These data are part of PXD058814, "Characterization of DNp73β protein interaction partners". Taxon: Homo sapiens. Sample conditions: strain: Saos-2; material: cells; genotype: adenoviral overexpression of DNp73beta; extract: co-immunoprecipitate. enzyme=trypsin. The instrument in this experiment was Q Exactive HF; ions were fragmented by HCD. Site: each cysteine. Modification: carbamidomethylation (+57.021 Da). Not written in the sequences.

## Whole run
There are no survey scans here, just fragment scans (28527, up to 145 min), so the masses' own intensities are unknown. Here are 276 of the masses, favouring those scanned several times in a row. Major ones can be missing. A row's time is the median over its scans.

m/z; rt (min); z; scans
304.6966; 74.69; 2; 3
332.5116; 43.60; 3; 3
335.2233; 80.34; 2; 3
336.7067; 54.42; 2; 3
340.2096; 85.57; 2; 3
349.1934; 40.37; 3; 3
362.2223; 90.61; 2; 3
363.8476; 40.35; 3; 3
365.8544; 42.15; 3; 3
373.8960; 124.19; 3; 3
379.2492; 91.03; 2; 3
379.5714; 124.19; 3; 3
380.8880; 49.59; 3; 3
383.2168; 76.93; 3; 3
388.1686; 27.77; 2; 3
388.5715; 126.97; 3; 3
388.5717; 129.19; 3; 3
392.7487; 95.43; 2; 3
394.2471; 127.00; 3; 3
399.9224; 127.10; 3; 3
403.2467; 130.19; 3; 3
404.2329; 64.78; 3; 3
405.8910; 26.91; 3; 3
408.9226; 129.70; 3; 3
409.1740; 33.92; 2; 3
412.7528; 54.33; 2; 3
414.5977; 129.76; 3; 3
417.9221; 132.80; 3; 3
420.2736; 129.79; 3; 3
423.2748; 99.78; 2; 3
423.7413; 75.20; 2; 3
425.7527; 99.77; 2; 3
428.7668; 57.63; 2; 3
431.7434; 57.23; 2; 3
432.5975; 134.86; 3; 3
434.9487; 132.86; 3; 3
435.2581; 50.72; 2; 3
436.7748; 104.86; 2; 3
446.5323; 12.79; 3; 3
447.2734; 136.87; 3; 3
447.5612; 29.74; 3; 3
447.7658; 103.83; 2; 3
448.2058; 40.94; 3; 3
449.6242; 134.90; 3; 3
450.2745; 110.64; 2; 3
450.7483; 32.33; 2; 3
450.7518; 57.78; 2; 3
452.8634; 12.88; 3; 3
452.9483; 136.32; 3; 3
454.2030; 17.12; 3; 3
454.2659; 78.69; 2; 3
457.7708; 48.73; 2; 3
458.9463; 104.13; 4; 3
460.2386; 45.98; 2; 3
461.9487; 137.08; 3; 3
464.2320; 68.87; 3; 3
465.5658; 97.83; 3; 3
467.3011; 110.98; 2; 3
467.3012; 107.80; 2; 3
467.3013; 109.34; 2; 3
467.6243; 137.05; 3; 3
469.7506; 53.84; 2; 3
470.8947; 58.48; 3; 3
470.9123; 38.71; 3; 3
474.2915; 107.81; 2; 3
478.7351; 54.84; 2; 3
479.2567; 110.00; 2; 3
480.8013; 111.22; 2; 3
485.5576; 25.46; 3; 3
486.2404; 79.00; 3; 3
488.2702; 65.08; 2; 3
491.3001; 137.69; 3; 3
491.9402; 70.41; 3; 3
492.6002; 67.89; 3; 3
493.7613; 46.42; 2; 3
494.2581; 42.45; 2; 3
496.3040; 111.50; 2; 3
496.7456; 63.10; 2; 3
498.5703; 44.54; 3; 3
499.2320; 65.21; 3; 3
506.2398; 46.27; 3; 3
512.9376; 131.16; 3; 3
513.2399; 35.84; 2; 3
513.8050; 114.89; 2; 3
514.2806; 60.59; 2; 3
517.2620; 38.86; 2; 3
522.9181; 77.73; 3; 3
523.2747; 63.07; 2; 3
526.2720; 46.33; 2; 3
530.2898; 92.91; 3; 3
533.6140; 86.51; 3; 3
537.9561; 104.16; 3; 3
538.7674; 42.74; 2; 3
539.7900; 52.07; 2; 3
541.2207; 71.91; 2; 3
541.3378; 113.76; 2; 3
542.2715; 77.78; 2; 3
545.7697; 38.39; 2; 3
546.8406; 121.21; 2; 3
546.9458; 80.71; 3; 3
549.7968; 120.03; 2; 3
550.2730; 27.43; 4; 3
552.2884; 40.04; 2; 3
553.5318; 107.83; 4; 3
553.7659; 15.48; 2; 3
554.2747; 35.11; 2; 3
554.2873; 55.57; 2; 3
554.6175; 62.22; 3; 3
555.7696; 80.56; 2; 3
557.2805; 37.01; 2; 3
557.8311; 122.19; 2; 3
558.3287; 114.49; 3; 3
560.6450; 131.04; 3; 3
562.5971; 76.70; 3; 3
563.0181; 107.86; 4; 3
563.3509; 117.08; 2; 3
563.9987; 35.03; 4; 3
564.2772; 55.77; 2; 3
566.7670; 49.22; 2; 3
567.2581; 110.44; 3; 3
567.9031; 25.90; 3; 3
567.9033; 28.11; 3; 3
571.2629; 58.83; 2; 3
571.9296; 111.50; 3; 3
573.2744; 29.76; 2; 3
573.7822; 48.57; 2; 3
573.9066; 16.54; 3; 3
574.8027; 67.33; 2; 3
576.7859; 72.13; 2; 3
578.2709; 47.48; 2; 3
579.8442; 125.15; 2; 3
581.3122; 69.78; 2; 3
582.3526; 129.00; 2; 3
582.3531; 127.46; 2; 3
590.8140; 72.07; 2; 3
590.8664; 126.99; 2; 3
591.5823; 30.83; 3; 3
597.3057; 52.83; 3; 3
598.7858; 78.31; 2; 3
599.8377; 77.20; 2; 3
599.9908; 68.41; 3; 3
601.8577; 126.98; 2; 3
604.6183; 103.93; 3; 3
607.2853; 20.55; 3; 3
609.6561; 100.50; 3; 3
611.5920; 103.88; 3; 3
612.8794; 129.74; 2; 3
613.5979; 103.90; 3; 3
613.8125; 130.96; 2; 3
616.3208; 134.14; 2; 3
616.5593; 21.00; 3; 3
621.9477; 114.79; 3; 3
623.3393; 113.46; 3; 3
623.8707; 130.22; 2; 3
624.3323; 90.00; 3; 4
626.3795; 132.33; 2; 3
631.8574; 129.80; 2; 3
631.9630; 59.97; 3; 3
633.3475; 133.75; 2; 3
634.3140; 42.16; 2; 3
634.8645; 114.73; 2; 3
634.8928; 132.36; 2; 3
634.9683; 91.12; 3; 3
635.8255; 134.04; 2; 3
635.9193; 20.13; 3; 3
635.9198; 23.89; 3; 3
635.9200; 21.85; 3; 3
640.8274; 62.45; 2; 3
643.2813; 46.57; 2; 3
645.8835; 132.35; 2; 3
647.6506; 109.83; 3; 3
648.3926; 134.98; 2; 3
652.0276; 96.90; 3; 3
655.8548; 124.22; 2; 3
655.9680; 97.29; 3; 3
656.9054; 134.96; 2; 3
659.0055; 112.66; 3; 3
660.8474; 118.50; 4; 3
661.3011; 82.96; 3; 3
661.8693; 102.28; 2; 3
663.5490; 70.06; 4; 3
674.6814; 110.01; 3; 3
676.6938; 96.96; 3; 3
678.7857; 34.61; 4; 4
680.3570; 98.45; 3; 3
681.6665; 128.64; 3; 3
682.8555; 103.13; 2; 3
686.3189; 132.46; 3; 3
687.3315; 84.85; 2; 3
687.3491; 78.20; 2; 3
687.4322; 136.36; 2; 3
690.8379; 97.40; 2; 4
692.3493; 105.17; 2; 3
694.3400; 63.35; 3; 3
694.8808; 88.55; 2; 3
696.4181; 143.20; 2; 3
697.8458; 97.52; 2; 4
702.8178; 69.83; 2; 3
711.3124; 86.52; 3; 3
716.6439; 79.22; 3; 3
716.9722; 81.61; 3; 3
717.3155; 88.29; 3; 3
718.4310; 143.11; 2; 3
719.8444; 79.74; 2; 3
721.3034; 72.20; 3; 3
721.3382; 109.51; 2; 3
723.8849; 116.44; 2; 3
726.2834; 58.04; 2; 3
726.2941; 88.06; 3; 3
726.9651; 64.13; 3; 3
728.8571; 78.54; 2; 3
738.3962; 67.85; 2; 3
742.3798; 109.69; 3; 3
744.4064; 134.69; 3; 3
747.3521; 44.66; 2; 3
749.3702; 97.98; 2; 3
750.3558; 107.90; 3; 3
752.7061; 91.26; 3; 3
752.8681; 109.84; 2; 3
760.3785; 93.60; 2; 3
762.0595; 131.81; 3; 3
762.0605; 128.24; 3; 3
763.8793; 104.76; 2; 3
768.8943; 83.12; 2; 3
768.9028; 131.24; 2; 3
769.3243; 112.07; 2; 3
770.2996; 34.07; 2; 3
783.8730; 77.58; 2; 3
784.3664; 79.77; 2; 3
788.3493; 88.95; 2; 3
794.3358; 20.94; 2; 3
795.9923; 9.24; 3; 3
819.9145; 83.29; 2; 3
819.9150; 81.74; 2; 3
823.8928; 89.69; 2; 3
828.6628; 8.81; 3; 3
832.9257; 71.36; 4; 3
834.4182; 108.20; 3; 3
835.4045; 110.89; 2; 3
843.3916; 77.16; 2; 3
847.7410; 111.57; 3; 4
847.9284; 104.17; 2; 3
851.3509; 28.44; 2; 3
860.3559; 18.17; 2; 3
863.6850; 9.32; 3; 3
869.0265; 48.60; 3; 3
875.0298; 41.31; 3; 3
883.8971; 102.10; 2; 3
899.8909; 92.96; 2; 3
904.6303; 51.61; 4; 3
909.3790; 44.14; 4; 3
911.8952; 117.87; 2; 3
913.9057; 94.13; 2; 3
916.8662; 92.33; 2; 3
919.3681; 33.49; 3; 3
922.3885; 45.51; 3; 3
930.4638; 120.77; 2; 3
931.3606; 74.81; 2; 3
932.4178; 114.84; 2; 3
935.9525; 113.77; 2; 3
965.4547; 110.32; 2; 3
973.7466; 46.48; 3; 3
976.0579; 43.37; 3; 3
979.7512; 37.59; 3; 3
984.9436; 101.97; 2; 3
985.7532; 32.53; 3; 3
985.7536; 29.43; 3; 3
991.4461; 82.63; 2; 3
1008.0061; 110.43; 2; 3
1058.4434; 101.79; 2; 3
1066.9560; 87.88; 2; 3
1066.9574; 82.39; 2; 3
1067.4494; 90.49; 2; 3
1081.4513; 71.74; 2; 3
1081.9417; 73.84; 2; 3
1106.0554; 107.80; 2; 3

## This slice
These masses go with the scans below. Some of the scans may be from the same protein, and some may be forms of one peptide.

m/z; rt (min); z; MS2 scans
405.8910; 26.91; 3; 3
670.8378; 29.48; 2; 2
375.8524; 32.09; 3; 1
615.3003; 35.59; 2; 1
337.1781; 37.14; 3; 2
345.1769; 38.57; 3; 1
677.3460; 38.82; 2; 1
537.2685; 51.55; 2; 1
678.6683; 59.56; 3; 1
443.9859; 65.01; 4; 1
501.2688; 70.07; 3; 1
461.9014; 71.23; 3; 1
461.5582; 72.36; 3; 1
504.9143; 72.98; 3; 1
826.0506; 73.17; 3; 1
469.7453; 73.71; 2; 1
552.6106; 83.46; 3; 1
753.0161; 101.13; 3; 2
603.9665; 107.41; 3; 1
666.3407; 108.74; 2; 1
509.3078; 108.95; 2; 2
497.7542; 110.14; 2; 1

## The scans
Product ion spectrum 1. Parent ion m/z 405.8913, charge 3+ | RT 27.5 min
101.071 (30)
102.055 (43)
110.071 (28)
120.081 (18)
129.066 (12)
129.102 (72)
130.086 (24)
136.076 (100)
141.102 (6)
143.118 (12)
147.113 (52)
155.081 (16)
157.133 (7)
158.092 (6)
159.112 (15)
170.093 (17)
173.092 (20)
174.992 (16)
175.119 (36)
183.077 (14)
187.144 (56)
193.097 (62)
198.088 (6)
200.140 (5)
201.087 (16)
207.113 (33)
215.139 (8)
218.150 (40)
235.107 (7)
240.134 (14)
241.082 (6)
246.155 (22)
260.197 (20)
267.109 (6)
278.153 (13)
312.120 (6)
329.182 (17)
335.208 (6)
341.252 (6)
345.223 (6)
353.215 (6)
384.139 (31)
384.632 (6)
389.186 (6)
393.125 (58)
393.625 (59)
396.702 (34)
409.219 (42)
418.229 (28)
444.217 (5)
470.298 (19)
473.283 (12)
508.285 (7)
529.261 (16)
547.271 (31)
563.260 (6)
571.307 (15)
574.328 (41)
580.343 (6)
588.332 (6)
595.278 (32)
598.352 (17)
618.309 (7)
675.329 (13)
Ion assignments: none
Sequences that fit: unknown

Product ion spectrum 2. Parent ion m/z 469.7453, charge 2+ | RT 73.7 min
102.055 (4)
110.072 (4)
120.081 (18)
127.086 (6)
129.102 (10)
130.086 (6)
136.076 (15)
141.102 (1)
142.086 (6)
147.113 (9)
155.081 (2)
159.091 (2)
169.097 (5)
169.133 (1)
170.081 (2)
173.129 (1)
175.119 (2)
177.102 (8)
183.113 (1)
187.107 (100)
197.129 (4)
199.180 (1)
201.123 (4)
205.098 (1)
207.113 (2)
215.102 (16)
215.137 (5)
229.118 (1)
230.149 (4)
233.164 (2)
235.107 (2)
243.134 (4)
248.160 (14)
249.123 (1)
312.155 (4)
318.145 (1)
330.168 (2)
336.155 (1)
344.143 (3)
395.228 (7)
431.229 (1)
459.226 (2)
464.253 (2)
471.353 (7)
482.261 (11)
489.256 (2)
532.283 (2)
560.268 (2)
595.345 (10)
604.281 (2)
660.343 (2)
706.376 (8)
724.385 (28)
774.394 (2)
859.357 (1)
Ion assignments:
| m/z | ion |
|---|---|
| 147.113 | y1 |
| 248.160 | y2 |
| 395.228 | y3 |
| 482.261 | y4 |
| 595.345 | y5 |
| 724.385 | y6 |
| 215.102 | b2 |
| 344.143 | b3 |
| 129.102 | y1-H2O |
| 130.086 | y1-NH3 |
| 230.149 | y2-H2O |
| 464.253 | y4-H2O |
| 706.376 | y6-H2O |
| 187.107 | a2 |
| 173.129 | int. LS-CO |
| 183.113 | int. LS-H2O |
| 201.123 | int. LS |
| 207.113 | int. SF-CO |
| 215.137 | int. EL-CO |
| 229.118 | int. VE |
| 235.107 | int. SF |
| 243.134 | int. EL |
| 249.123 | int. FT |
| 312.155 | int. ELS-H2O |
| 318.145 | int. SFT-H2O |
| 330.168 | int. ELS |
| 336.155 | int. SFT |
| 102.055 | immonium E |
| 120.081 | immonium F |
Sequences that fit:
1. DVELSFTK (99%)
Source protein: Heterogeneous nuclear ribonucleoprotein U-like protein 1 (HNRNPUL1, Q9BUJ2)

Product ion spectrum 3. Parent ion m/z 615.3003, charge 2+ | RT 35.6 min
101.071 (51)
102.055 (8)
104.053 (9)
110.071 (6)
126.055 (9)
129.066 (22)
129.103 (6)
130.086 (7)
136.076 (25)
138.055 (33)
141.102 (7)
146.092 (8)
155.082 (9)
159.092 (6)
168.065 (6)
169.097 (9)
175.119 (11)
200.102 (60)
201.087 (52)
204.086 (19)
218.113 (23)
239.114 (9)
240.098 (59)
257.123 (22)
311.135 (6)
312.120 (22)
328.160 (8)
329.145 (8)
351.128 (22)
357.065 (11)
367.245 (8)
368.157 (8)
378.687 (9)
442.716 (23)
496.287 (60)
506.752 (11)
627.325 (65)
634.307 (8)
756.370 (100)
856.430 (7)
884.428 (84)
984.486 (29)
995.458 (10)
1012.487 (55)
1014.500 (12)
Ion assignments:
| m/z | ion |
|---|---|
| 218.113 | y2 |
| 367.245 | b3 |
| 496.287 | b4 |
| 627.325 | b5 |
| 756.370 | b6 |
| 378.687 | b6²⁺ |
| 884.428 | b7 |
| 442.716 | b7²⁺ |
| 1012.487 | b8 |
| 506.752 | b8²⁺ |
| 200.102 | y2-H2O |
| 201.087 | y2-NH3 |
| 328.160 | y3-H2O |
| 329.145 | y3-NH3 |
| 995.458 | b8-NH3 |
| 856.430 | a7 |
| 984.486 | a8 |
| 257.123 | int. QQ |
| 101.071 | immonium Q |
| 102.055 | immonium E |
| 104.053 | immonium M |
Sequences that fit:
1. RPLEMEQQQA (99%)
Source protein: Heterogeneous nuclear ribonucleoprotein U-like protein 1 (HNRNPUL1, Q9BUJ2)

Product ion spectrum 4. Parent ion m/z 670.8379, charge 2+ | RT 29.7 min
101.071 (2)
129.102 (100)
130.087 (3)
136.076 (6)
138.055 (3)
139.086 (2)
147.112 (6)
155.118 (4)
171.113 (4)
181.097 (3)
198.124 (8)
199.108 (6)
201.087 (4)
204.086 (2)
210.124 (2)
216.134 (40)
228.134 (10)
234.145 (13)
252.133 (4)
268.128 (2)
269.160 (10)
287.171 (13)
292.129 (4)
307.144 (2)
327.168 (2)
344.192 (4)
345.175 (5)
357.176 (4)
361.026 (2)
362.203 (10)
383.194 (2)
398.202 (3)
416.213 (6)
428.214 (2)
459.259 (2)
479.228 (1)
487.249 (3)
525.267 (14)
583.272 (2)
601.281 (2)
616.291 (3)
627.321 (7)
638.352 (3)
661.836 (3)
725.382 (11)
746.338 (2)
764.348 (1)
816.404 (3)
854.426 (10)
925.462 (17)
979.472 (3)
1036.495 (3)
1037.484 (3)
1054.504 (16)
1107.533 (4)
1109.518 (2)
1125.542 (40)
Ion assignments:
| m/z | ion |
|---|---|
| 147.112 | y1 |
| 234.145 | y2 |
| 362.203 | y3 |
| 525.267 | y4 |
| 638.352 | y5 |
| 725.382 | y6 |
| 854.426 | y7 |
| 925.462 | y8 |
| 1054.504 | y9 |
| 1125.542 | y10 |
| 627.321 | y11²⁺ |
| 216.134 | b2 |
| 287.171 | b3 |
| 416.213 | b4 |
| 487.249 | b5 |
| 616.291 | b6 |
| 816.404 | b8 |
| 979.472 | b9 |
| 1107.533 | b10 |
| 129.102 | y1-H2O |
| 130.087 | y1-NH3 |
| 344.192 | y3-H2O |
| 345.175 | y3-NH3 |
| 1036.495 | y9-H2O |
| 1037.484 | y9-NH3 |
| 198.124 | b2-H2O |
| 199.108 | b2-NH3 |
| 269.160 | b3-H2O |
| 398.202 | b4-H2O |
| 661.836 | parent-H2O²⁺ |
| 201.087 | int. AE |
| 292.129 | int. YQ |
| 101.071 | immonium Q |
| 136.076 | immonium Y |
Sequences that fit:
1. SKAEAESLYQSK (99%)
Source protein: Keratin, type II cytoskeletal 1 (KRT1, P04264) (or a close relative), a common contaminant

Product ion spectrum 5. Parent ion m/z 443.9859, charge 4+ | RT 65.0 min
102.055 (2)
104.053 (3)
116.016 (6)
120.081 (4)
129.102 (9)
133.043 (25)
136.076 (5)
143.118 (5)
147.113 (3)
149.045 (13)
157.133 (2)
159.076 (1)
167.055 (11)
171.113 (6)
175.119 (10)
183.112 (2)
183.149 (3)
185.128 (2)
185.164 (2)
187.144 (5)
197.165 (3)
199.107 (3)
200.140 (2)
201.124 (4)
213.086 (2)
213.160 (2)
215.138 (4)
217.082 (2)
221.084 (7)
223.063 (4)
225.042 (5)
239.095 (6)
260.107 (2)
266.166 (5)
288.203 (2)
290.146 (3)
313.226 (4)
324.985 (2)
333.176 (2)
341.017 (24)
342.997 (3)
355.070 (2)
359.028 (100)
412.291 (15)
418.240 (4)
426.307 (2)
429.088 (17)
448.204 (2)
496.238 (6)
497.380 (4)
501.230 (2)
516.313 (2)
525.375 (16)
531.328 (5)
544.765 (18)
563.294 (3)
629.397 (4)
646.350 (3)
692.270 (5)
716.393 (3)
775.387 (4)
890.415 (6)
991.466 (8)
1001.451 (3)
Ion assignments:
| m/z | ion |
|---|---|
| 175.119 | y1 |
| 290.146 | y2 |
| 418.240 | y3 |
| 531.328 | y4 |
| 266.166 | y4²⁺ |
| 646.350 | y5 |
| 775.387 | y6 |
| 890.415 | y7 |
| 991.466 | y8 |
| 496.238 | y8²⁺ |
| 544.765 | y9²⁺ |
| 200.140 | b2 |
| 313.226 | b3 |
| 412.291 | b4 |
| 525.375 | b5 |
| 183.112 | b2-NH3 |
| 497.380 | a5 |
| 102.055 | immonium E |
| 133.043 | immonium C(cam) |
Sequences that fit:
1. KAIVICPTDEDLKDR (99%)
Source protein: Heterogeneous nuclear ribonucleoprotein U-like protein 1 (HNRNPUL1, Q9BUJ2)

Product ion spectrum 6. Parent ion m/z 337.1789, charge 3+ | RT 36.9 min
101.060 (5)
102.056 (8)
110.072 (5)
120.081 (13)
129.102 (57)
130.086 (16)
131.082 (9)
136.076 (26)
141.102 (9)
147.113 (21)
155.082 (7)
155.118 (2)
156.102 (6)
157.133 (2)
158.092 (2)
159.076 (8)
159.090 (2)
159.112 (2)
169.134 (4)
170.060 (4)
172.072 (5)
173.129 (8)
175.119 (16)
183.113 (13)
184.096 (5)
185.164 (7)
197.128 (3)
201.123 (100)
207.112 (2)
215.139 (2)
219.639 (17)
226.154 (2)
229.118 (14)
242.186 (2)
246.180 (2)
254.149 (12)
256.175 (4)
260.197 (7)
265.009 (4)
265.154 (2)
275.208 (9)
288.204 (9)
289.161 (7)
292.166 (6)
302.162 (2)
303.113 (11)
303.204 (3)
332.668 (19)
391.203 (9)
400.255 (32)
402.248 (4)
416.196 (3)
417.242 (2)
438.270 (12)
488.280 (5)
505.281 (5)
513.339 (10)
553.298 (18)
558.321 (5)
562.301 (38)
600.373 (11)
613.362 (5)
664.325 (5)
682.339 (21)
Ion assignments:
| m/z | ion |
|---|---|
| 147.113 | y1 |
| 275.208 | y2 |
| 438.270 | y3 |
| 219.639 | y3²⁺ |
| 553.298 | y4 |
| 682.339 | y5 |
| 391.203 | y6²⁺ |
| 229.118 | b2 |
| 129.102 | y1-H2O |
| 130.086 | y1-NH3 |
| 664.325 | y5-H2O |
| 332.668 | y5-H2O²⁺ |
| 102.056 | a1 |
| 201.123 | a2 |
| 292.166 | int. YK |
| 136.076 | immonium Y |
Sequences that fit:
1. EVVEDYKK (50%)
2. DLVEDYKK (40%)
Different peptides fit this precursor.

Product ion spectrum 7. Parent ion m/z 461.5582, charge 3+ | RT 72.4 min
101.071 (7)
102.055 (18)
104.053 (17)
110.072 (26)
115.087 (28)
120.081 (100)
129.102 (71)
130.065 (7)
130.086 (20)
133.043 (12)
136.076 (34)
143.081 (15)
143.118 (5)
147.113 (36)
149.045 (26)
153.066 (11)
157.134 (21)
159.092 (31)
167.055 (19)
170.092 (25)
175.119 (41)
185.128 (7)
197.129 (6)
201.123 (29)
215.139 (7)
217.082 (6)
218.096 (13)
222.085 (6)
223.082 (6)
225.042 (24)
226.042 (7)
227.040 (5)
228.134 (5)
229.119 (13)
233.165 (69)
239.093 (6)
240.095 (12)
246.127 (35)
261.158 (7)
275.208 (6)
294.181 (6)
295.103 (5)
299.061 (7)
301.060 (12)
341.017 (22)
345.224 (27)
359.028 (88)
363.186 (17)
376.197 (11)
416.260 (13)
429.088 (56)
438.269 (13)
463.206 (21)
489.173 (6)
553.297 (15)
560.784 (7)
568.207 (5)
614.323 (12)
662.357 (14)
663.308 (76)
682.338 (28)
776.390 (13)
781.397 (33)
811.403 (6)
Ion assignments:
| m/z | ion |
|---|---|
| 147.113 | y1 |
| 275.208 | y2 |
| 438.269 | y3 |
| 553.297 | y4 |
| 682.338 | y5 |
| 781.397 | y6 |
| 489.173 | b4 |
| 129.102 | y1-H2O |
| 130.086 | y1-NH3 |
| 560.784 | y9-NH3²⁺ |
| 218.096 | a2 |
| 101.071 | immonium Q |
| 102.055 | immonium E |
| 104.053 | immonium M |
| 136.076 | immonium Y |
Sequences that fit:
1. NMQDLVEDYKK (99%)
Source protein: Keratin, type II cytoskeletal 2 epidermal (KRT2, P35908) (or a close relative), a common contaminant

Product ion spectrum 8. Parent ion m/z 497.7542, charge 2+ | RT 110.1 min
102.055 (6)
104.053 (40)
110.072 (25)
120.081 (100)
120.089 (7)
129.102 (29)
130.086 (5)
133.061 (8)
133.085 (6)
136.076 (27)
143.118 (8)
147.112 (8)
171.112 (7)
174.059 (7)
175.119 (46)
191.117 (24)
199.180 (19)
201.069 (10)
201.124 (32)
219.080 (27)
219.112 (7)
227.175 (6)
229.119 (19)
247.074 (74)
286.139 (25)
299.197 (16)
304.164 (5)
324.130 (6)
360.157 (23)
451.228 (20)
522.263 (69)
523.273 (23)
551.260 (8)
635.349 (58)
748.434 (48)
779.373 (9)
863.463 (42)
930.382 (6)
Ion assignments:
| m/z | ion |
|---|---|
| 175.119 | y1 |
| 304.164 | y2 |
| 451.228 | y3 |
| 522.263 | y4 |
| 635.349 | y5 |
| 748.434 | y6 |
| 863.463 | y7 |
| 247.074 | b2 |
| 360.157 | b3 |
| 219.080 | a2 |
| 191.117 | int. AF-CO |
| 199.180 | int. LL-CO |
| 201.124 | int. DL-CO |
| 219.112 | int. AF |
| 227.175 | int. LL |
| 229.119 | int. DL |
| 102.055 | immonium E |
| 104.053 | immonium M |
| 120.081 | immonium F |
Sequences that fit:
1. MDLLAFER (99%)
Source protein: SWI/SNF-related matrix-associated actin-dependent regulator of chromatin subfamily D member 1 (SMARCD1, Q96GM5) (or a close relative)

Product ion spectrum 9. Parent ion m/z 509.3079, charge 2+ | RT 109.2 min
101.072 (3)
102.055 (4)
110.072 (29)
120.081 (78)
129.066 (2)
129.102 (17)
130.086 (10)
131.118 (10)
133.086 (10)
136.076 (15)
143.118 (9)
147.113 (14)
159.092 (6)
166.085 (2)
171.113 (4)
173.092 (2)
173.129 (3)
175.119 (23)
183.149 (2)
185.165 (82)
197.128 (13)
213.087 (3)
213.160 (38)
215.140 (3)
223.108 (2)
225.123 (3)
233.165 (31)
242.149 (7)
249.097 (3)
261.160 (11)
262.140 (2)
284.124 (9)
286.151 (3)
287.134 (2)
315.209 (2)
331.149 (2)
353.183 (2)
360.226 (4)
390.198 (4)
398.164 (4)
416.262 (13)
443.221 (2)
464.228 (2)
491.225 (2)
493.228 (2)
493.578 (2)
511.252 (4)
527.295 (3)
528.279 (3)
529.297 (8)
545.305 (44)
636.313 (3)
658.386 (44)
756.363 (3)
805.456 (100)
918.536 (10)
Ion assignments:
| m/z | ion |
|---|---|
| 175.119 | y1 |
| 416.262 | y3 |
| 545.305 | y4 |
| 658.386 | y5 |
| 805.456 | y6 |
| 918.536 | y7 |
| 213.160 | b2 |
| 360.226 | b3 |
| 286.151 | y2-NH3 |
| 527.295 | y4-H2O |
| 528.279 | y4-NH3 |
| 185.165 | a2 |
| 233.165 | int. LF-CO |
| 242.149 | int. LQ |
| 261.160 | int. LF |
| 101.072 | immonium Q |
| 102.055 | immonium E |
| 120.081 | immonium F |
Sequences that fit:
1. VLFIELQR (99%)
Source protein: Heterogeneous nuclear ribonucleoprotein U-like protein 1 (HNRNPUL1, Q9BUJ2)

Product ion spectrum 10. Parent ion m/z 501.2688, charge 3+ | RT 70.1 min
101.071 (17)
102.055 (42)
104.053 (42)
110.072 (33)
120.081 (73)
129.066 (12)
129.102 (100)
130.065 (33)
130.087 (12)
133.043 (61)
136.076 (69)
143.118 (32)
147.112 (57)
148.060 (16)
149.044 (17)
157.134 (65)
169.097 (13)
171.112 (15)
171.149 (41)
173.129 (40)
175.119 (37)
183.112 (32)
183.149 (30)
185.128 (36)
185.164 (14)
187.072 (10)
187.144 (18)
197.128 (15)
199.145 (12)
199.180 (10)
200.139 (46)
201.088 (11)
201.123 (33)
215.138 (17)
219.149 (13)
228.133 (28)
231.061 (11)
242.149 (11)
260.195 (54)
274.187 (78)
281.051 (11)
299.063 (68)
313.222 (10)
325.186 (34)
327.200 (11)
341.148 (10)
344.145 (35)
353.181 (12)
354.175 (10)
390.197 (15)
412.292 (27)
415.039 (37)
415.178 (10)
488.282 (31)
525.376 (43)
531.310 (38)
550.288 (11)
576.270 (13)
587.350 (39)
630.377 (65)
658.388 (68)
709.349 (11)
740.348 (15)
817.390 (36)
Compared with scan 5, this peptide measures about 271.13 Da lighter. Recurring here: scan 5's b2, b3, b4 and b5. Shifted by that mass: that scan's y3 to 147.112 (y1 here), y4 to 260.195 (y2 here).
Ion assignments:
| m/z | ion |
|---|---|
| 147.112 | y1 |
| 260.195 | y2 |
| 817.390 | y7 |
| 200.139 | b2 |
| 313.222 | b3 |
| 412.292 | b4 |
| 525.376 | b5 |
| 129.102 | y1-H2O |
| 130.087 | y1-NH3 |
| 183.112 | b2-NH3 |
| 102.055 | immonium E |
| 133.043 | immonium C(cam) |
Sequences that fit:
1. KAIVICPTDEDLK (99%)
Source protein: Heterogeneous nuclear ribonucleoprotein U-like protein 1 (HNRNPUL1, Q9BUJ2)

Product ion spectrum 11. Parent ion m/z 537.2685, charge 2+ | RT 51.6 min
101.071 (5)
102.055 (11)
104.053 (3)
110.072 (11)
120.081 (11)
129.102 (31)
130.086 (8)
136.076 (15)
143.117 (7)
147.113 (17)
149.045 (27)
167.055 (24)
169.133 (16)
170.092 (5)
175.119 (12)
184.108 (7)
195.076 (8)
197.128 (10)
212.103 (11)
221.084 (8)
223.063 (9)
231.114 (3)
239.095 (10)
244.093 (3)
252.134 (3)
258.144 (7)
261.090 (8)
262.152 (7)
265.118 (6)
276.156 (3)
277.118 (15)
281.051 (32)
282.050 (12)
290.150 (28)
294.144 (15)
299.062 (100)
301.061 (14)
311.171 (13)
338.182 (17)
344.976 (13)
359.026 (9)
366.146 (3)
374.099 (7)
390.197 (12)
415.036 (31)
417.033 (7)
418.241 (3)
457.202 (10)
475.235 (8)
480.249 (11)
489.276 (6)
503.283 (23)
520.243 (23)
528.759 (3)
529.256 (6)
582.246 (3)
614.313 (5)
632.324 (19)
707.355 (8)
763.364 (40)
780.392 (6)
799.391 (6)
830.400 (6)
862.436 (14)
Ion assignments:
| m/z | ion |
|---|---|
| 147.113 | y1 |
| 276.156 | y2 |
| 390.197 | y3 |
| 503.283 | y4 |
| 632.324 | y5 |
| 763.364 | y6 |
| 862.436 | y7 |
| 480.249 | y8²⁺ |
| 212.103 | b2 |
| 311.171 | b3 |
| 129.102 | y1-H2O |
| 130.086 | y1-NH3 |
| 258.144 | y2-H2O |
| 614.313 | y5-H2O |
| 195.076 | b2-NH3 |
| 294.144 | b3-NH3 |
| 184.108 | a2 |
| 528.759 | parent-NH3²⁺ |
| 102.055 | immonium E |
| 104.053 | immonium M |
Sequences that fit:
1. NPVMELNEK (99%)
Source protein: Interleukin enhancer-binding factor 3 (ILF3, Q12906) (or a close relative)

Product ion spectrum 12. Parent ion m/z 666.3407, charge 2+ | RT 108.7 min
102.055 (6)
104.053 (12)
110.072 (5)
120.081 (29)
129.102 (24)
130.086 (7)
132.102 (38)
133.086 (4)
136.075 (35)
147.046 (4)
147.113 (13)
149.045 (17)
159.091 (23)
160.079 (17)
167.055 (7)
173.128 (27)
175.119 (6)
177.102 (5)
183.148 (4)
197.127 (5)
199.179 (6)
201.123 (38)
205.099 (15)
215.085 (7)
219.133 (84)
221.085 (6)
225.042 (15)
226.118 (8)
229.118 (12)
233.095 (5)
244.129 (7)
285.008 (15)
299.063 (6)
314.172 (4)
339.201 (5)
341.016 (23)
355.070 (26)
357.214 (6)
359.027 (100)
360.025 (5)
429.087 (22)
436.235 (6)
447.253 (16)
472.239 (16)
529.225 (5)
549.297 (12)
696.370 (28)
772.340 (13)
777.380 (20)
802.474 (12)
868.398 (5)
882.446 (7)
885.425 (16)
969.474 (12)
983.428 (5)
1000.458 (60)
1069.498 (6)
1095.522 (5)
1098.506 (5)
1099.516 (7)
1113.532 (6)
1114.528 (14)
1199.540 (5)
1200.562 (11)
Ion assignments:
| m/z | ion |
|---|---|
| 132.102 | y1 |
| 219.133 | y2 |
| 447.253 | y4 |
| 244.129 | b2 |
| 357.214 | b3 |
| 472.239 | b4 |
| 772.340 | b7 |
| 885.425 | b8 |
| 1000.458 | b9 |
| 1113.532 | b10 |
| 1200.562 | b11 |
| 201.123 | y2-H2O |
| 226.118 | b2-H2O |
| 339.201 | b3-H2O |
| 868.398 | b8-NH3 |
| 983.428 | b9-NH3 |
| 1095.522 | b10-H2O |
| 102.055 | immonium E |
Sequences that fit:
1. DKLDGNELDLSL (99%)
Source protein: Leucine-rich repeat-containing protein 59 (LRRC59, Q96AG4)

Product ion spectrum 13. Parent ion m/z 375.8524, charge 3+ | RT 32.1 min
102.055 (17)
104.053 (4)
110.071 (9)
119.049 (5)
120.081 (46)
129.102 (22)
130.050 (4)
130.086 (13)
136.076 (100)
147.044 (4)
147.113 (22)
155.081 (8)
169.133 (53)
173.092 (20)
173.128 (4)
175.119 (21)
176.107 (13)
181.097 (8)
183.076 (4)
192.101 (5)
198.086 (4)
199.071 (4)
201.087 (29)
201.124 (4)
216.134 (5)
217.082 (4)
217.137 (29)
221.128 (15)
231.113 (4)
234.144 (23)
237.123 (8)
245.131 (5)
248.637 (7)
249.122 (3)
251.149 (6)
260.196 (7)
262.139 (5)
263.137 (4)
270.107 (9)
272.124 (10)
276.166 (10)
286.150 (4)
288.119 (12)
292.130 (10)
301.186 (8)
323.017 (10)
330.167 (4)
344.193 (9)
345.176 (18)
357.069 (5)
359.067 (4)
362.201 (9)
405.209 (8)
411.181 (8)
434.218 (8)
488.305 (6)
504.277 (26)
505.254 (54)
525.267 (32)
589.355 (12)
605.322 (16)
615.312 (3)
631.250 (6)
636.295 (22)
Relative to scan 4, this peptide measures about 215.13 Da lighter. Shared peaks include scan 4's y1, y2, y3 and y4. Shifted by that mass: that scan's b4 to 201.087 (b2 here), b5 to 272.124 (b3 here).
Ion assignments:
| m/z | ion |
|---|---|
| 147.113 | y1 |
| 234.144 | y2 |
| 362.201 | y3 |
| 525.267 | y4 |
| 263.137 | y4²⁺ |
| 201.087 | b2 |
| 272.124 | b3 |
| 129.102 | y1-H2O |
| 130.086 | y1-NH3 |
| 216.134 | y2-H2O |
| 344.193 | y3-H2O |
| 345.176 | y3-NH3 |
| 183.076 | b2-H2O |
| 173.092 | a2 |
| 270.107 | int. AES-H2O |
| 288.119 | int. AES |
| 330.167 | int. ESL |
| 102.055 | immonium E |
| 136.076 | immonium Y |
Sequences that fit:
1. AEAESLYQSK (99%)
Source protein: Keratin, type II cytoskeletal 1 (KRT1, P04264) (or a close relative), a common contaminant

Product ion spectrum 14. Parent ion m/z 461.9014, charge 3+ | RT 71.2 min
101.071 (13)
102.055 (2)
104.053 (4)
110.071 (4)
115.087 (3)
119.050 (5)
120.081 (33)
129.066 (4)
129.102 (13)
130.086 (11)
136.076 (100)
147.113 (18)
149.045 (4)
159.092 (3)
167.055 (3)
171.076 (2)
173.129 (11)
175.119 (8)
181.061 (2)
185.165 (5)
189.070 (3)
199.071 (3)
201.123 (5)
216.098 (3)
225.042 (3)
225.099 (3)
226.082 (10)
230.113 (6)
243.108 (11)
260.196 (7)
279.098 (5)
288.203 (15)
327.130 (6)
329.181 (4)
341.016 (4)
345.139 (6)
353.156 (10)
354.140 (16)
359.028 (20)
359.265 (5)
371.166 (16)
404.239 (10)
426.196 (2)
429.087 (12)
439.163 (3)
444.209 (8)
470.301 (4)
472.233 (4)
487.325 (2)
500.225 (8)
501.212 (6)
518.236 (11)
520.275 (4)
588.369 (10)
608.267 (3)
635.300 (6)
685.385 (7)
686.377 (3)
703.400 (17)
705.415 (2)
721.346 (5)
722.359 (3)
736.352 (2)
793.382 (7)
Ion assignments:
| m/z | ion |
|---|---|
| 147.113 | y1 |
| 260.196 | y2 |
| 359.265 | y3 |
| 487.325 | y4 |
| 588.369 | y5 |
| 703.400 | y6 |
| 243.108 | b2 |
| 371.166 | b3 |
| 518.236 | b4 |
| 129.102 | y1-H2O |
| 130.086 | y1-NH3 |
| 470.301 | y4-NH3 |
| 685.385 | y6-H2O |
| 686.377 | y6-NH3 |
| 225.099 | b2-H2O |
| 226.082 | b2-NH3 |
| 353.156 | b3-H2O |
| 354.140 | b3-NH3 |
| 500.225 | b4-H2O |
| 501.212 | b4-NH3 |
| 101.071 | a1 |
| 230.113 | int. TQ |
| 279.098 | int. YD |
| 327.130 | int. DTQ-H2O |
| 329.181 | int. TQV |
| 345.139 | int. DTQ |
| 444.209 | int. DTQV |
| 120.081 | immonium F |
| 136.076 | immonium Y |
Sequences that fit:
1. QNQFYDTQVIK (99%)
Source protein: Heterogeneous nuclear ribonucleoprotein U-like protein 1 (HNRNPUL1, Q9BUJ2)

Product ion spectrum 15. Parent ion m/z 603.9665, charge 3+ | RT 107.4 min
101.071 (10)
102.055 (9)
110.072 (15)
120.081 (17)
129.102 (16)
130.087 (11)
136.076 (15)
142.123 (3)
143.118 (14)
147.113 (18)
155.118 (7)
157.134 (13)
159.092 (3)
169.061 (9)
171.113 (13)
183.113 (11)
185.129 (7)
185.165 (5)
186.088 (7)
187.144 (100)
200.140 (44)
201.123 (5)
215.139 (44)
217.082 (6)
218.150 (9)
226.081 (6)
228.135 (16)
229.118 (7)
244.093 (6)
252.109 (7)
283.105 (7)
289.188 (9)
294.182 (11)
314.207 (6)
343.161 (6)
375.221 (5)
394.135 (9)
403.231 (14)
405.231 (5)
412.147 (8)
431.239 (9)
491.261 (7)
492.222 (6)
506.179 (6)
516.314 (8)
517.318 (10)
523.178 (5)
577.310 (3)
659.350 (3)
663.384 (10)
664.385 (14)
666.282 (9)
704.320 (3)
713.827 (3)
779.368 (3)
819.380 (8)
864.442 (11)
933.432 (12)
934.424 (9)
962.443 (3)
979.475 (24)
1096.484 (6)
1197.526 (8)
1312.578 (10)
Ion assignments:
| m/z | ion |
|---|---|
| 147.113 | y1 |
| 294.182 | y2 |
| 431.239 | y3 |
| 659.350 | y5 |
| 819.380 | y6 |
| 933.432 | y7 |
| 1096.484 | y8 |
| 1197.526 | y9 |
| 215.139 | b2 |
| 314.207 | b3 |
| 129.102 | y1-H2O |
| 130.087 | y1-NH3 |
| 704.320 | y11-H2O²⁺ |
| 187.144 | a2 |
| 143.118 | int. VA-CO |
| 157.134 | int. AI-CO |
| 171.113 | int. VA |
| 185.129 | int. AI |
| 201.123 | int. ID-CO |
| 217.082 | int. DT |
| 229.118 | int. ID |
| 110.072 | immonium H |
| 120.081 | immonium F |
| 136.076 | immonium Y |
Sequences that fit:
1. TLVAIDTYNCDLHFK (99%)
Source protein: Heterogeneous nuclear ribonucleoprotein U-like protein 1 (HNRNPUL1, Q9BUJ2)

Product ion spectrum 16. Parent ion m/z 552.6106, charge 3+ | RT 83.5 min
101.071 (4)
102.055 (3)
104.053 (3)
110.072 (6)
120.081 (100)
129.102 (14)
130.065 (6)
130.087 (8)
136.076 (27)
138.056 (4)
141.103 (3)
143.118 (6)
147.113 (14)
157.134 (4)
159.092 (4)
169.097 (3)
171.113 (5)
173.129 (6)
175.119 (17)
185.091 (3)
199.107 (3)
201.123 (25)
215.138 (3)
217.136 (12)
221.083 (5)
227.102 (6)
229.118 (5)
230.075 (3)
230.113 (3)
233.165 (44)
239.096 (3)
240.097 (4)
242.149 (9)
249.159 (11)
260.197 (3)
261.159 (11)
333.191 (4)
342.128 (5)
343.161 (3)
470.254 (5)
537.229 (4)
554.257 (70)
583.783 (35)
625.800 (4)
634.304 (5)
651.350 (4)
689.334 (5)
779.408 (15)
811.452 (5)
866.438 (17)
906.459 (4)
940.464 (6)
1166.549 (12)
Ion assignments: none
Sequences that fit: unidentified

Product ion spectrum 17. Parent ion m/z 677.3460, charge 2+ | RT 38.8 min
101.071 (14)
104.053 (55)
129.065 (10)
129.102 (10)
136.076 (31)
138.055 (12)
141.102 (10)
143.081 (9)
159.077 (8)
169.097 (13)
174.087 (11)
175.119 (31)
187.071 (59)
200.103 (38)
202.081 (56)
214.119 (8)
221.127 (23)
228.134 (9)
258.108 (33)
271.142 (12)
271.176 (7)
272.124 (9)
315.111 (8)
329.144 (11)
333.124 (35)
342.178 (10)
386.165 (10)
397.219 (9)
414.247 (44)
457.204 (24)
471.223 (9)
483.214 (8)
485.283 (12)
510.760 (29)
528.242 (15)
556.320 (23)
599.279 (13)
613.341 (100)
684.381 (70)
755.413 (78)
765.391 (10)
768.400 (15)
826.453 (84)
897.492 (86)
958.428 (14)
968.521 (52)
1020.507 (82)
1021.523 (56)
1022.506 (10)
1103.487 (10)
Ion assignments:
| m/z | ion |
|---|---|
| 175.119 | y1 |
| 613.341 | y7 |
| 684.381 | y8 |
| 755.413 | y9 |
| 826.453 | y10 |
| 897.492 | y11 |
| 968.521 | y12 |
| 386.165 | b5 |
| 457.204 | b6 |
| 528.242 | b7 |
| 599.279 | b8 |
| 141.102 | int. AP-CO |
| 143.081 | int. AA |
| 159.077 | int. GE-CO |
| 169.097 | int. AP |
| 187.071 | int. GE |
| 214.119 | int. AAA |
| 258.108 | int. GEA |
| 272.124 | int. EAA |
| 329.144 | int. GEAA |
Sequences that fit:
1. GGEAAAAAAAAAAAPGR (90%)
Source protein: Isoform alpha of Phosphatidylinositol 3,4,5-trisphosphate 3-phosphatase and dual-specificity protein phosphatase PTEN (PTEN, P60484-2)

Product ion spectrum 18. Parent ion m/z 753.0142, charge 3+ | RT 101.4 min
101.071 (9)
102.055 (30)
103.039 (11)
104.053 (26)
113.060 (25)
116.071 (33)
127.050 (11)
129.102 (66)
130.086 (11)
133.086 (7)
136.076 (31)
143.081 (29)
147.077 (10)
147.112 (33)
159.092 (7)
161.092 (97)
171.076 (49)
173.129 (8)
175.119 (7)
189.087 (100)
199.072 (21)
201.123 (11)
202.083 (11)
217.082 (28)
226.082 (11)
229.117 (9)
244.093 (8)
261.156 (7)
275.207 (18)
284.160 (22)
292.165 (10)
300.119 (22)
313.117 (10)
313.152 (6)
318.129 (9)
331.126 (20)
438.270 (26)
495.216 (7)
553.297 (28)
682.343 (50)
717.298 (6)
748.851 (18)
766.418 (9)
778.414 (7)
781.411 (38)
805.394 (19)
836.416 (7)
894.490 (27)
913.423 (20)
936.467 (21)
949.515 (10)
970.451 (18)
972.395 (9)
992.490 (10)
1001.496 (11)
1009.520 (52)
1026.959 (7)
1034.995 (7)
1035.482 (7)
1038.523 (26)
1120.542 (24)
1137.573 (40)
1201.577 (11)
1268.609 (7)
Against scan 7, this peptide measures about 874.37 Da heavier. Recurring here: scan 7's y1, y2, y3, y4, y5 and y6.
Ion assignments:
| m/z | ion |
|---|---|
| 147.112 | y1 |
| 275.207 | y2 |
| 438.270 | y3 |
| 553.297 | y4 |
| 682.343 | y5 |
| 781.411 | y6 |
| 894.490 | y7 |
| 1009.520 | y8 |
| 1137.573 | y9 |
| 1268.609 | y10 |
| 748.851 | y12²⁺ |
| 805.394 | y13²⁺ |
| 913.423 | y15²⁺ |
| 970.451 | y16²⁺ |
| 189.087 | b2 |
| 318.129 | b3 |
| 129.102 | y1-H2O |
| 130.086 | y1-NH3 |
| 992.490 | y8-NH3 |
| 1120.542 | y9-NH3 |
| 171.076 | b2-H2O |
| 300.119 | b3-H2O |
| 972.395 | b9-NH3 |
| 161.092 | a2 |
| 199.072 | int. SQ(deam)-H2O |
| 201.123 | int. DL-CO |
| 202.083 | int. NS |
| 217.082 | int. SQ(deam) |
| 229.117 | int. DL |
| 244.093 | int. Q(deam)N |
| 292.165 | int. YK |
| 331.126 | int. SQ(deam)N |
| 101.071 | immonium Q |
| 102.055 | immonium E |
| 104.053 | immonium M |
| 136.076 | immonium Y |
Sequences that fit:
1. TSQ(deam)NSELNNMQDLVEDYKK (99%)
Source protein: Keratin, type II cytoskeletal 2 epidermal (KRT2, P35908) (or a close relative), a common contaminant

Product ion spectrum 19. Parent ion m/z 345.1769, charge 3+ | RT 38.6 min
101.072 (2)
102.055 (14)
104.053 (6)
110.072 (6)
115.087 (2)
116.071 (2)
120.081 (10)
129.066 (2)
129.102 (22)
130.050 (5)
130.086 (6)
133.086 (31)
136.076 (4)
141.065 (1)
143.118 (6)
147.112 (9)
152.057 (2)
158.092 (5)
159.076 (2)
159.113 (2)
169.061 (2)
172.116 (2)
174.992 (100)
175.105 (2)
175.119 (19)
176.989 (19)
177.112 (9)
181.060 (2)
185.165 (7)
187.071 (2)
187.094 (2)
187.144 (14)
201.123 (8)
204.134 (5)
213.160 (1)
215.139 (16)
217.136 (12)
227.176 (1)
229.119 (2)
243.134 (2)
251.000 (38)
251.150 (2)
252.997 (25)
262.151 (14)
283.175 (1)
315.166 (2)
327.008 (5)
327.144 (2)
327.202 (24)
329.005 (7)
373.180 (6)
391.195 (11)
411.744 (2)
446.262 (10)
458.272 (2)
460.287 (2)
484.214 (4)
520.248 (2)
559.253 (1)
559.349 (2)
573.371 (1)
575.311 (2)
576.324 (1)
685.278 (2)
Ion assignments:
| m/z | ion |
|---|---|
| 175.119 | y1 |
| 262.151 | y2 |
| 391.195 | y3 |
| 215.139 | b2 |
| 158.092 | y1-NH3 |
| 373.180 | y3-H2O |
| 187.094 | y3-H2O²⁺ |
| 559.253 | y5-H2O |
| 187.144 | a2 |
| 102.055 | immonium E |
Sequences that fit:
1. TLLEGEESR (90%)
Source protein: Keratin, type II cytoskeletal 1 (KRT1, P04264) (or a close relative), a common contaminant

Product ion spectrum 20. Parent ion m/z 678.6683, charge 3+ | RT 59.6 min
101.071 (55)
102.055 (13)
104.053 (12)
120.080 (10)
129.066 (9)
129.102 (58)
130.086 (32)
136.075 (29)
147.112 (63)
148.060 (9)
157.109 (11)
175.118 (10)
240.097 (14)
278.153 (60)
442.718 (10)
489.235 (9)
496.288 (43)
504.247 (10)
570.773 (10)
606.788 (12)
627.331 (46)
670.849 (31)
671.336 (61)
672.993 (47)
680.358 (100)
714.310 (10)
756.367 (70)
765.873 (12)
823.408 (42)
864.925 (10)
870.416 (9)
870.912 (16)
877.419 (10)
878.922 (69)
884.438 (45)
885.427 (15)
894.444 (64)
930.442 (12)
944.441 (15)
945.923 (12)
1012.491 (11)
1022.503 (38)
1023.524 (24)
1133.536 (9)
Against scan 3, this peptide measures about 804.40 Da heavier. Recurring here: scan 3's b4, b5, b6, b7, b7²⁺ and b8. Shifted by that mass: that scan's y2 to 1022.503 (y8 here).
Ion assignments:
| m/z | ion |
|---|---|
| 147.112 | y1 |
| 278.153 | y2 |
| 504.247 | y4 |
| 823.408 | y6 |
| 894.444 | y7 |
| 1022.503 | y8 |
| 496.288 | b4 |
| 627.331 | b5 |
| 756.367 | b6 |
| 884.438 | b7 |
| 442.718 | b7²⁺ |
| 1012.491 | b8 |
| 570.773 | b9²⁺ |
| 765.873 | b12²⁺ |
| 878.922 | b14²⁺ |
| 944.441 | b15²⁺ |
| 129.102 | y1-H2O |
| 130.086 | y1-NH3 |
| 877.419 | y7-NH3 |
| 1133.536 | y9-NH3 |
| 930.442 | y15-H2O²⁺ |
| 175.118 | b3-H2O²⁺ |
| 870.416 | b14-NH3²⁺ |
| 672.993 | parent-NH3³⁺ |
| 101.071 | immonium Q |
| 102.055 | immonium E |
| 104.053 | immonium M |
| 136.075 | immonium Y |
| 870.912 | b14-NH3²⁺ 13C |
Sequences that fit:
1. RPLEMEQQQAYRPEMK (99%)
Source protein: Heterogeneous nuclear ribonucleoprotein U-like protein 1 (HNRNPUL1, Q9BUJ2)

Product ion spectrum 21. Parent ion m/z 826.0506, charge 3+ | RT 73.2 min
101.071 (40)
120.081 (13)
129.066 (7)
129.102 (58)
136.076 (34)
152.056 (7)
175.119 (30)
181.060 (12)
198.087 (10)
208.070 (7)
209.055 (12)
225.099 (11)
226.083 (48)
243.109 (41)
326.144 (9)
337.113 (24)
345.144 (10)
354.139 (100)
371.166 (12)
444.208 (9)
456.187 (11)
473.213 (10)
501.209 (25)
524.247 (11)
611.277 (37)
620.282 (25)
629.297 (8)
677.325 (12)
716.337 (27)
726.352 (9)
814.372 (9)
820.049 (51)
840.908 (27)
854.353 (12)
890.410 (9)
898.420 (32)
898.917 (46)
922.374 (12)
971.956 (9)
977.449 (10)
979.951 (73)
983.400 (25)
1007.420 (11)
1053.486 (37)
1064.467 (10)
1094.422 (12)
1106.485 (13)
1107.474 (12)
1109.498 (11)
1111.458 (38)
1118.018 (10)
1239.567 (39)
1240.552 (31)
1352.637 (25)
Against scan 14, this peptide measures about 1092.45 Da heavier. The peaks in common include that scan's b2 and b3. Moved by the same mass: scan 14's y1 to 1239.567 (y10 here), y2 to 1352.637 (y11 here).
Ion assignments:
| m/z | ion |
|---|---|
| 175.119 | y1 |
| 524.247 | y4 |
| 611.277 | y5 |
| 854.353 | y7 |
| 983.400 | y8 |
| 1111.458 | y9 |
| 1239.567 | y10 |
| 620.282 | y10²⁺ |
| 1352.637 | y11 |
| 726.352 | y12²⁺ |
| 840.908 | y14²⁺ |
| 898.420 | y15²⁺ |
| 979.951 | y16²⁺ |
| 1053.486 | y17²⁺ |
| 243.109 | b2 |
| 371.166 | b3 |
| 1094.422 | y9-NH3 |
| 225.099 | b2-H2O |
| 226.083 | b2-NH3 |
| 354.139 | b3-NH3 |
| 501.209 | b4-NH3 |
| 1007.420 | b8-H2O |
| 1106.485 | b9-H2O |
| 1107.474 | b9-NH3 |
| 101.071 | a1 |
| 820.049 | parent-H2O³⁺ |
| 444.208 | int. DTQV |
| 120.081 | immonium F |
| 136.076 | immonium Y |
| 898.917 | y15²⁺ 13C |
Sequences that fit:
1. QNQFYDTQVIKQENESGYER (99%)
Source protein: Heterogeneous nuclear ribonucleoprotein U-like protein 1 (HNRNPUL1, Q9BUJ2)

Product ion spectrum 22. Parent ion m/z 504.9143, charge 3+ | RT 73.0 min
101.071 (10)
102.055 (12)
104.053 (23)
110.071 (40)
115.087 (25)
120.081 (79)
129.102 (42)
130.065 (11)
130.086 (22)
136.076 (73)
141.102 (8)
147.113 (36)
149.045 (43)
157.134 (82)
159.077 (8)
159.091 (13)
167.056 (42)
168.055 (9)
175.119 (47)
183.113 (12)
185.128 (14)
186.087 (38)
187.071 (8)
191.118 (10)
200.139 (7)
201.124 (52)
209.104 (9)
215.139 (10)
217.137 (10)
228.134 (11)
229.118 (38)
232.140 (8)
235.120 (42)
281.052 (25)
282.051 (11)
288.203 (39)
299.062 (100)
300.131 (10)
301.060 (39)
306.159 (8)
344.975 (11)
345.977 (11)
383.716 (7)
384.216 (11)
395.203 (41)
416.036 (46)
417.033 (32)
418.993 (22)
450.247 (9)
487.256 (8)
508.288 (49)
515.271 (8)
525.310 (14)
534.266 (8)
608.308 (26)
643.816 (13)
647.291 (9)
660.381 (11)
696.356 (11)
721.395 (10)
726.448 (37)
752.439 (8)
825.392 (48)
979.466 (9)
Ion assignments:
| m/z | ion |
|---|---|
| 175.119 | y1 |
| 232.140 | y2 |
| 395.203 | y3 |
| 508.288 | y4 |
| 979.466 | y8 |
| 229.118 | b2 |
| 534.266 | b5 |
| 201.124 | a2 |
| 306.159 | int. PHA |
| 102.055 | immonium E |
| 104.053 | immonium M |
| 110.071 | immonium H |
| 136.076 | immonium Y |
Sequences that fit:
1. IDPHAPNEMLYGR (75%)
2. anything else (25%)
Source protein: Glutathione S-transferase LANCL1 (LANCL1, O43813), if the peptide is right

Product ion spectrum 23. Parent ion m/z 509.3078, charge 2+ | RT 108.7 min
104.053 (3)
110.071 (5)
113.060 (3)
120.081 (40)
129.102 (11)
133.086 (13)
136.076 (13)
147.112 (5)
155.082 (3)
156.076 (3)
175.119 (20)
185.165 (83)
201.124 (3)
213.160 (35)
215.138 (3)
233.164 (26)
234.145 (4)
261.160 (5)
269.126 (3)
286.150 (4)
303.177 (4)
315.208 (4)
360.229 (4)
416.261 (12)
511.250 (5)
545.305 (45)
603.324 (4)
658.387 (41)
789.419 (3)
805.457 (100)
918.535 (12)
The same precursor as scan 9. The peaks in common include scan 9's b2, b3, y1, y3, y4, y5, y6 and y7.
Ion assignments:
| m/z | ion |
|---|---|
| 175.119 | y1 |
| 303.177 | y2 |
| 416.261 | y3 |
| 545.305 | y4 |
| 658.387 | y5 |
| 805.457 | y6 |
| 918.535 | y7 |
| 213.160 | b2 |
| 360.229 | b3 |
| 286.150 | y2-NH3 |
| 185.165 | a2 |
| 233.164 | int. LF-CO |
| 261.160 | int. LF |
| 120.081 | immonium F |
Sequences that fit:
1. VLFIELQR (99%)
Source protein: Heterogeneous nuclear ribonucleoprotein U-like protein 1 (HNRNPUL1, Q9BUJ2)

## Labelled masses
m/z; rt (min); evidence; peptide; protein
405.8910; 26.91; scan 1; unassigned; -
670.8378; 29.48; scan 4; SKAEAESLYQSK; KRT1 (or a close relative), a contaminant
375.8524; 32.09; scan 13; AEAESLYQSK; KRT1 (or a close relative), a contaminant
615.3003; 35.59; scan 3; RPLEMEQQQA; HNRNPUL1
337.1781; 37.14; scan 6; EVVEDYKK (uncertain); -
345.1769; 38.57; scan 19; TLLEGEESR; KRT1 (or a close relative), a contaminant
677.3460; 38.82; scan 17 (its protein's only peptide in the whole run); GGEAAAAAAAAAAAPGR; PTEN (rests on one peptide)
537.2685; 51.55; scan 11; NPVMELNEK; ILF3 (or a close relative)
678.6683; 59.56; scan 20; RPLEMEQQQAYRPEMK; HNRNPUL1
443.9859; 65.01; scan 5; KAIVICPTDEDLKDR; HNRNPUL1
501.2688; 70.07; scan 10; KAIVICPTDEDLK; HNRNPUL1
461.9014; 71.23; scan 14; QNQFYDTQVIK; HNRNPUL1
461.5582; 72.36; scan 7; NMQDLVEDYKK; KRT2 (or a close relative), a contaminant
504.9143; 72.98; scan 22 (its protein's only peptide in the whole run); IDPHAPNEMLYGR (uncertain); LANCL1, if the peptide is right (rests on one peptide)
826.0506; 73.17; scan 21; QNQFYDTQVIKQENESGYER; HNRNPUL1
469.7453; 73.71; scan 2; DVELSFTK; HNRNPUL1
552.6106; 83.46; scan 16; unassigned; -
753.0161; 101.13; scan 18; TSQ(deam)NSELNNMQDLVEDYKK; KRT2 (or a close relative), a contaminant
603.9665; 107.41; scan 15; TLVAIDTYNCDLHFK; HNRNPUL1
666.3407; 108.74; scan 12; DKLDGNELDLSL; LRRC59
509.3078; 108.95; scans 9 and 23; VLFIELQR; HNRNPUL1
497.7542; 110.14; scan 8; MDLLAFER; SMARCD1 (or a close relative)

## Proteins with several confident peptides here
- Scans 2, 3, 5, 9, 10, 14, 15, 20, 21 and 23: 9 peptides of Heterogeneous nuclear ribonucleoprotein U-like protein 1 (HNRNPUL1, Q9BUJ2). These scans cover residues 107-142, 209-223, 340-347, 527-541 and 577-584 of its 856 residues.
- Scans 4, 13 and 19: 3 peptides of Keratin, type II cytoskeletal 1 (KRT1, P04264), a common contaminant. These scans cover residues 365-376 and 484-492 of its 644 residues.
- Scans 7 and 18: 2 peptides of Keratin, type II cytoskeletal 2 epidermal (KRT2, P35908), a common contaminant. These scans cover residues 248-266 of its 639 residues. 1 of the peptides could also come from a close relative.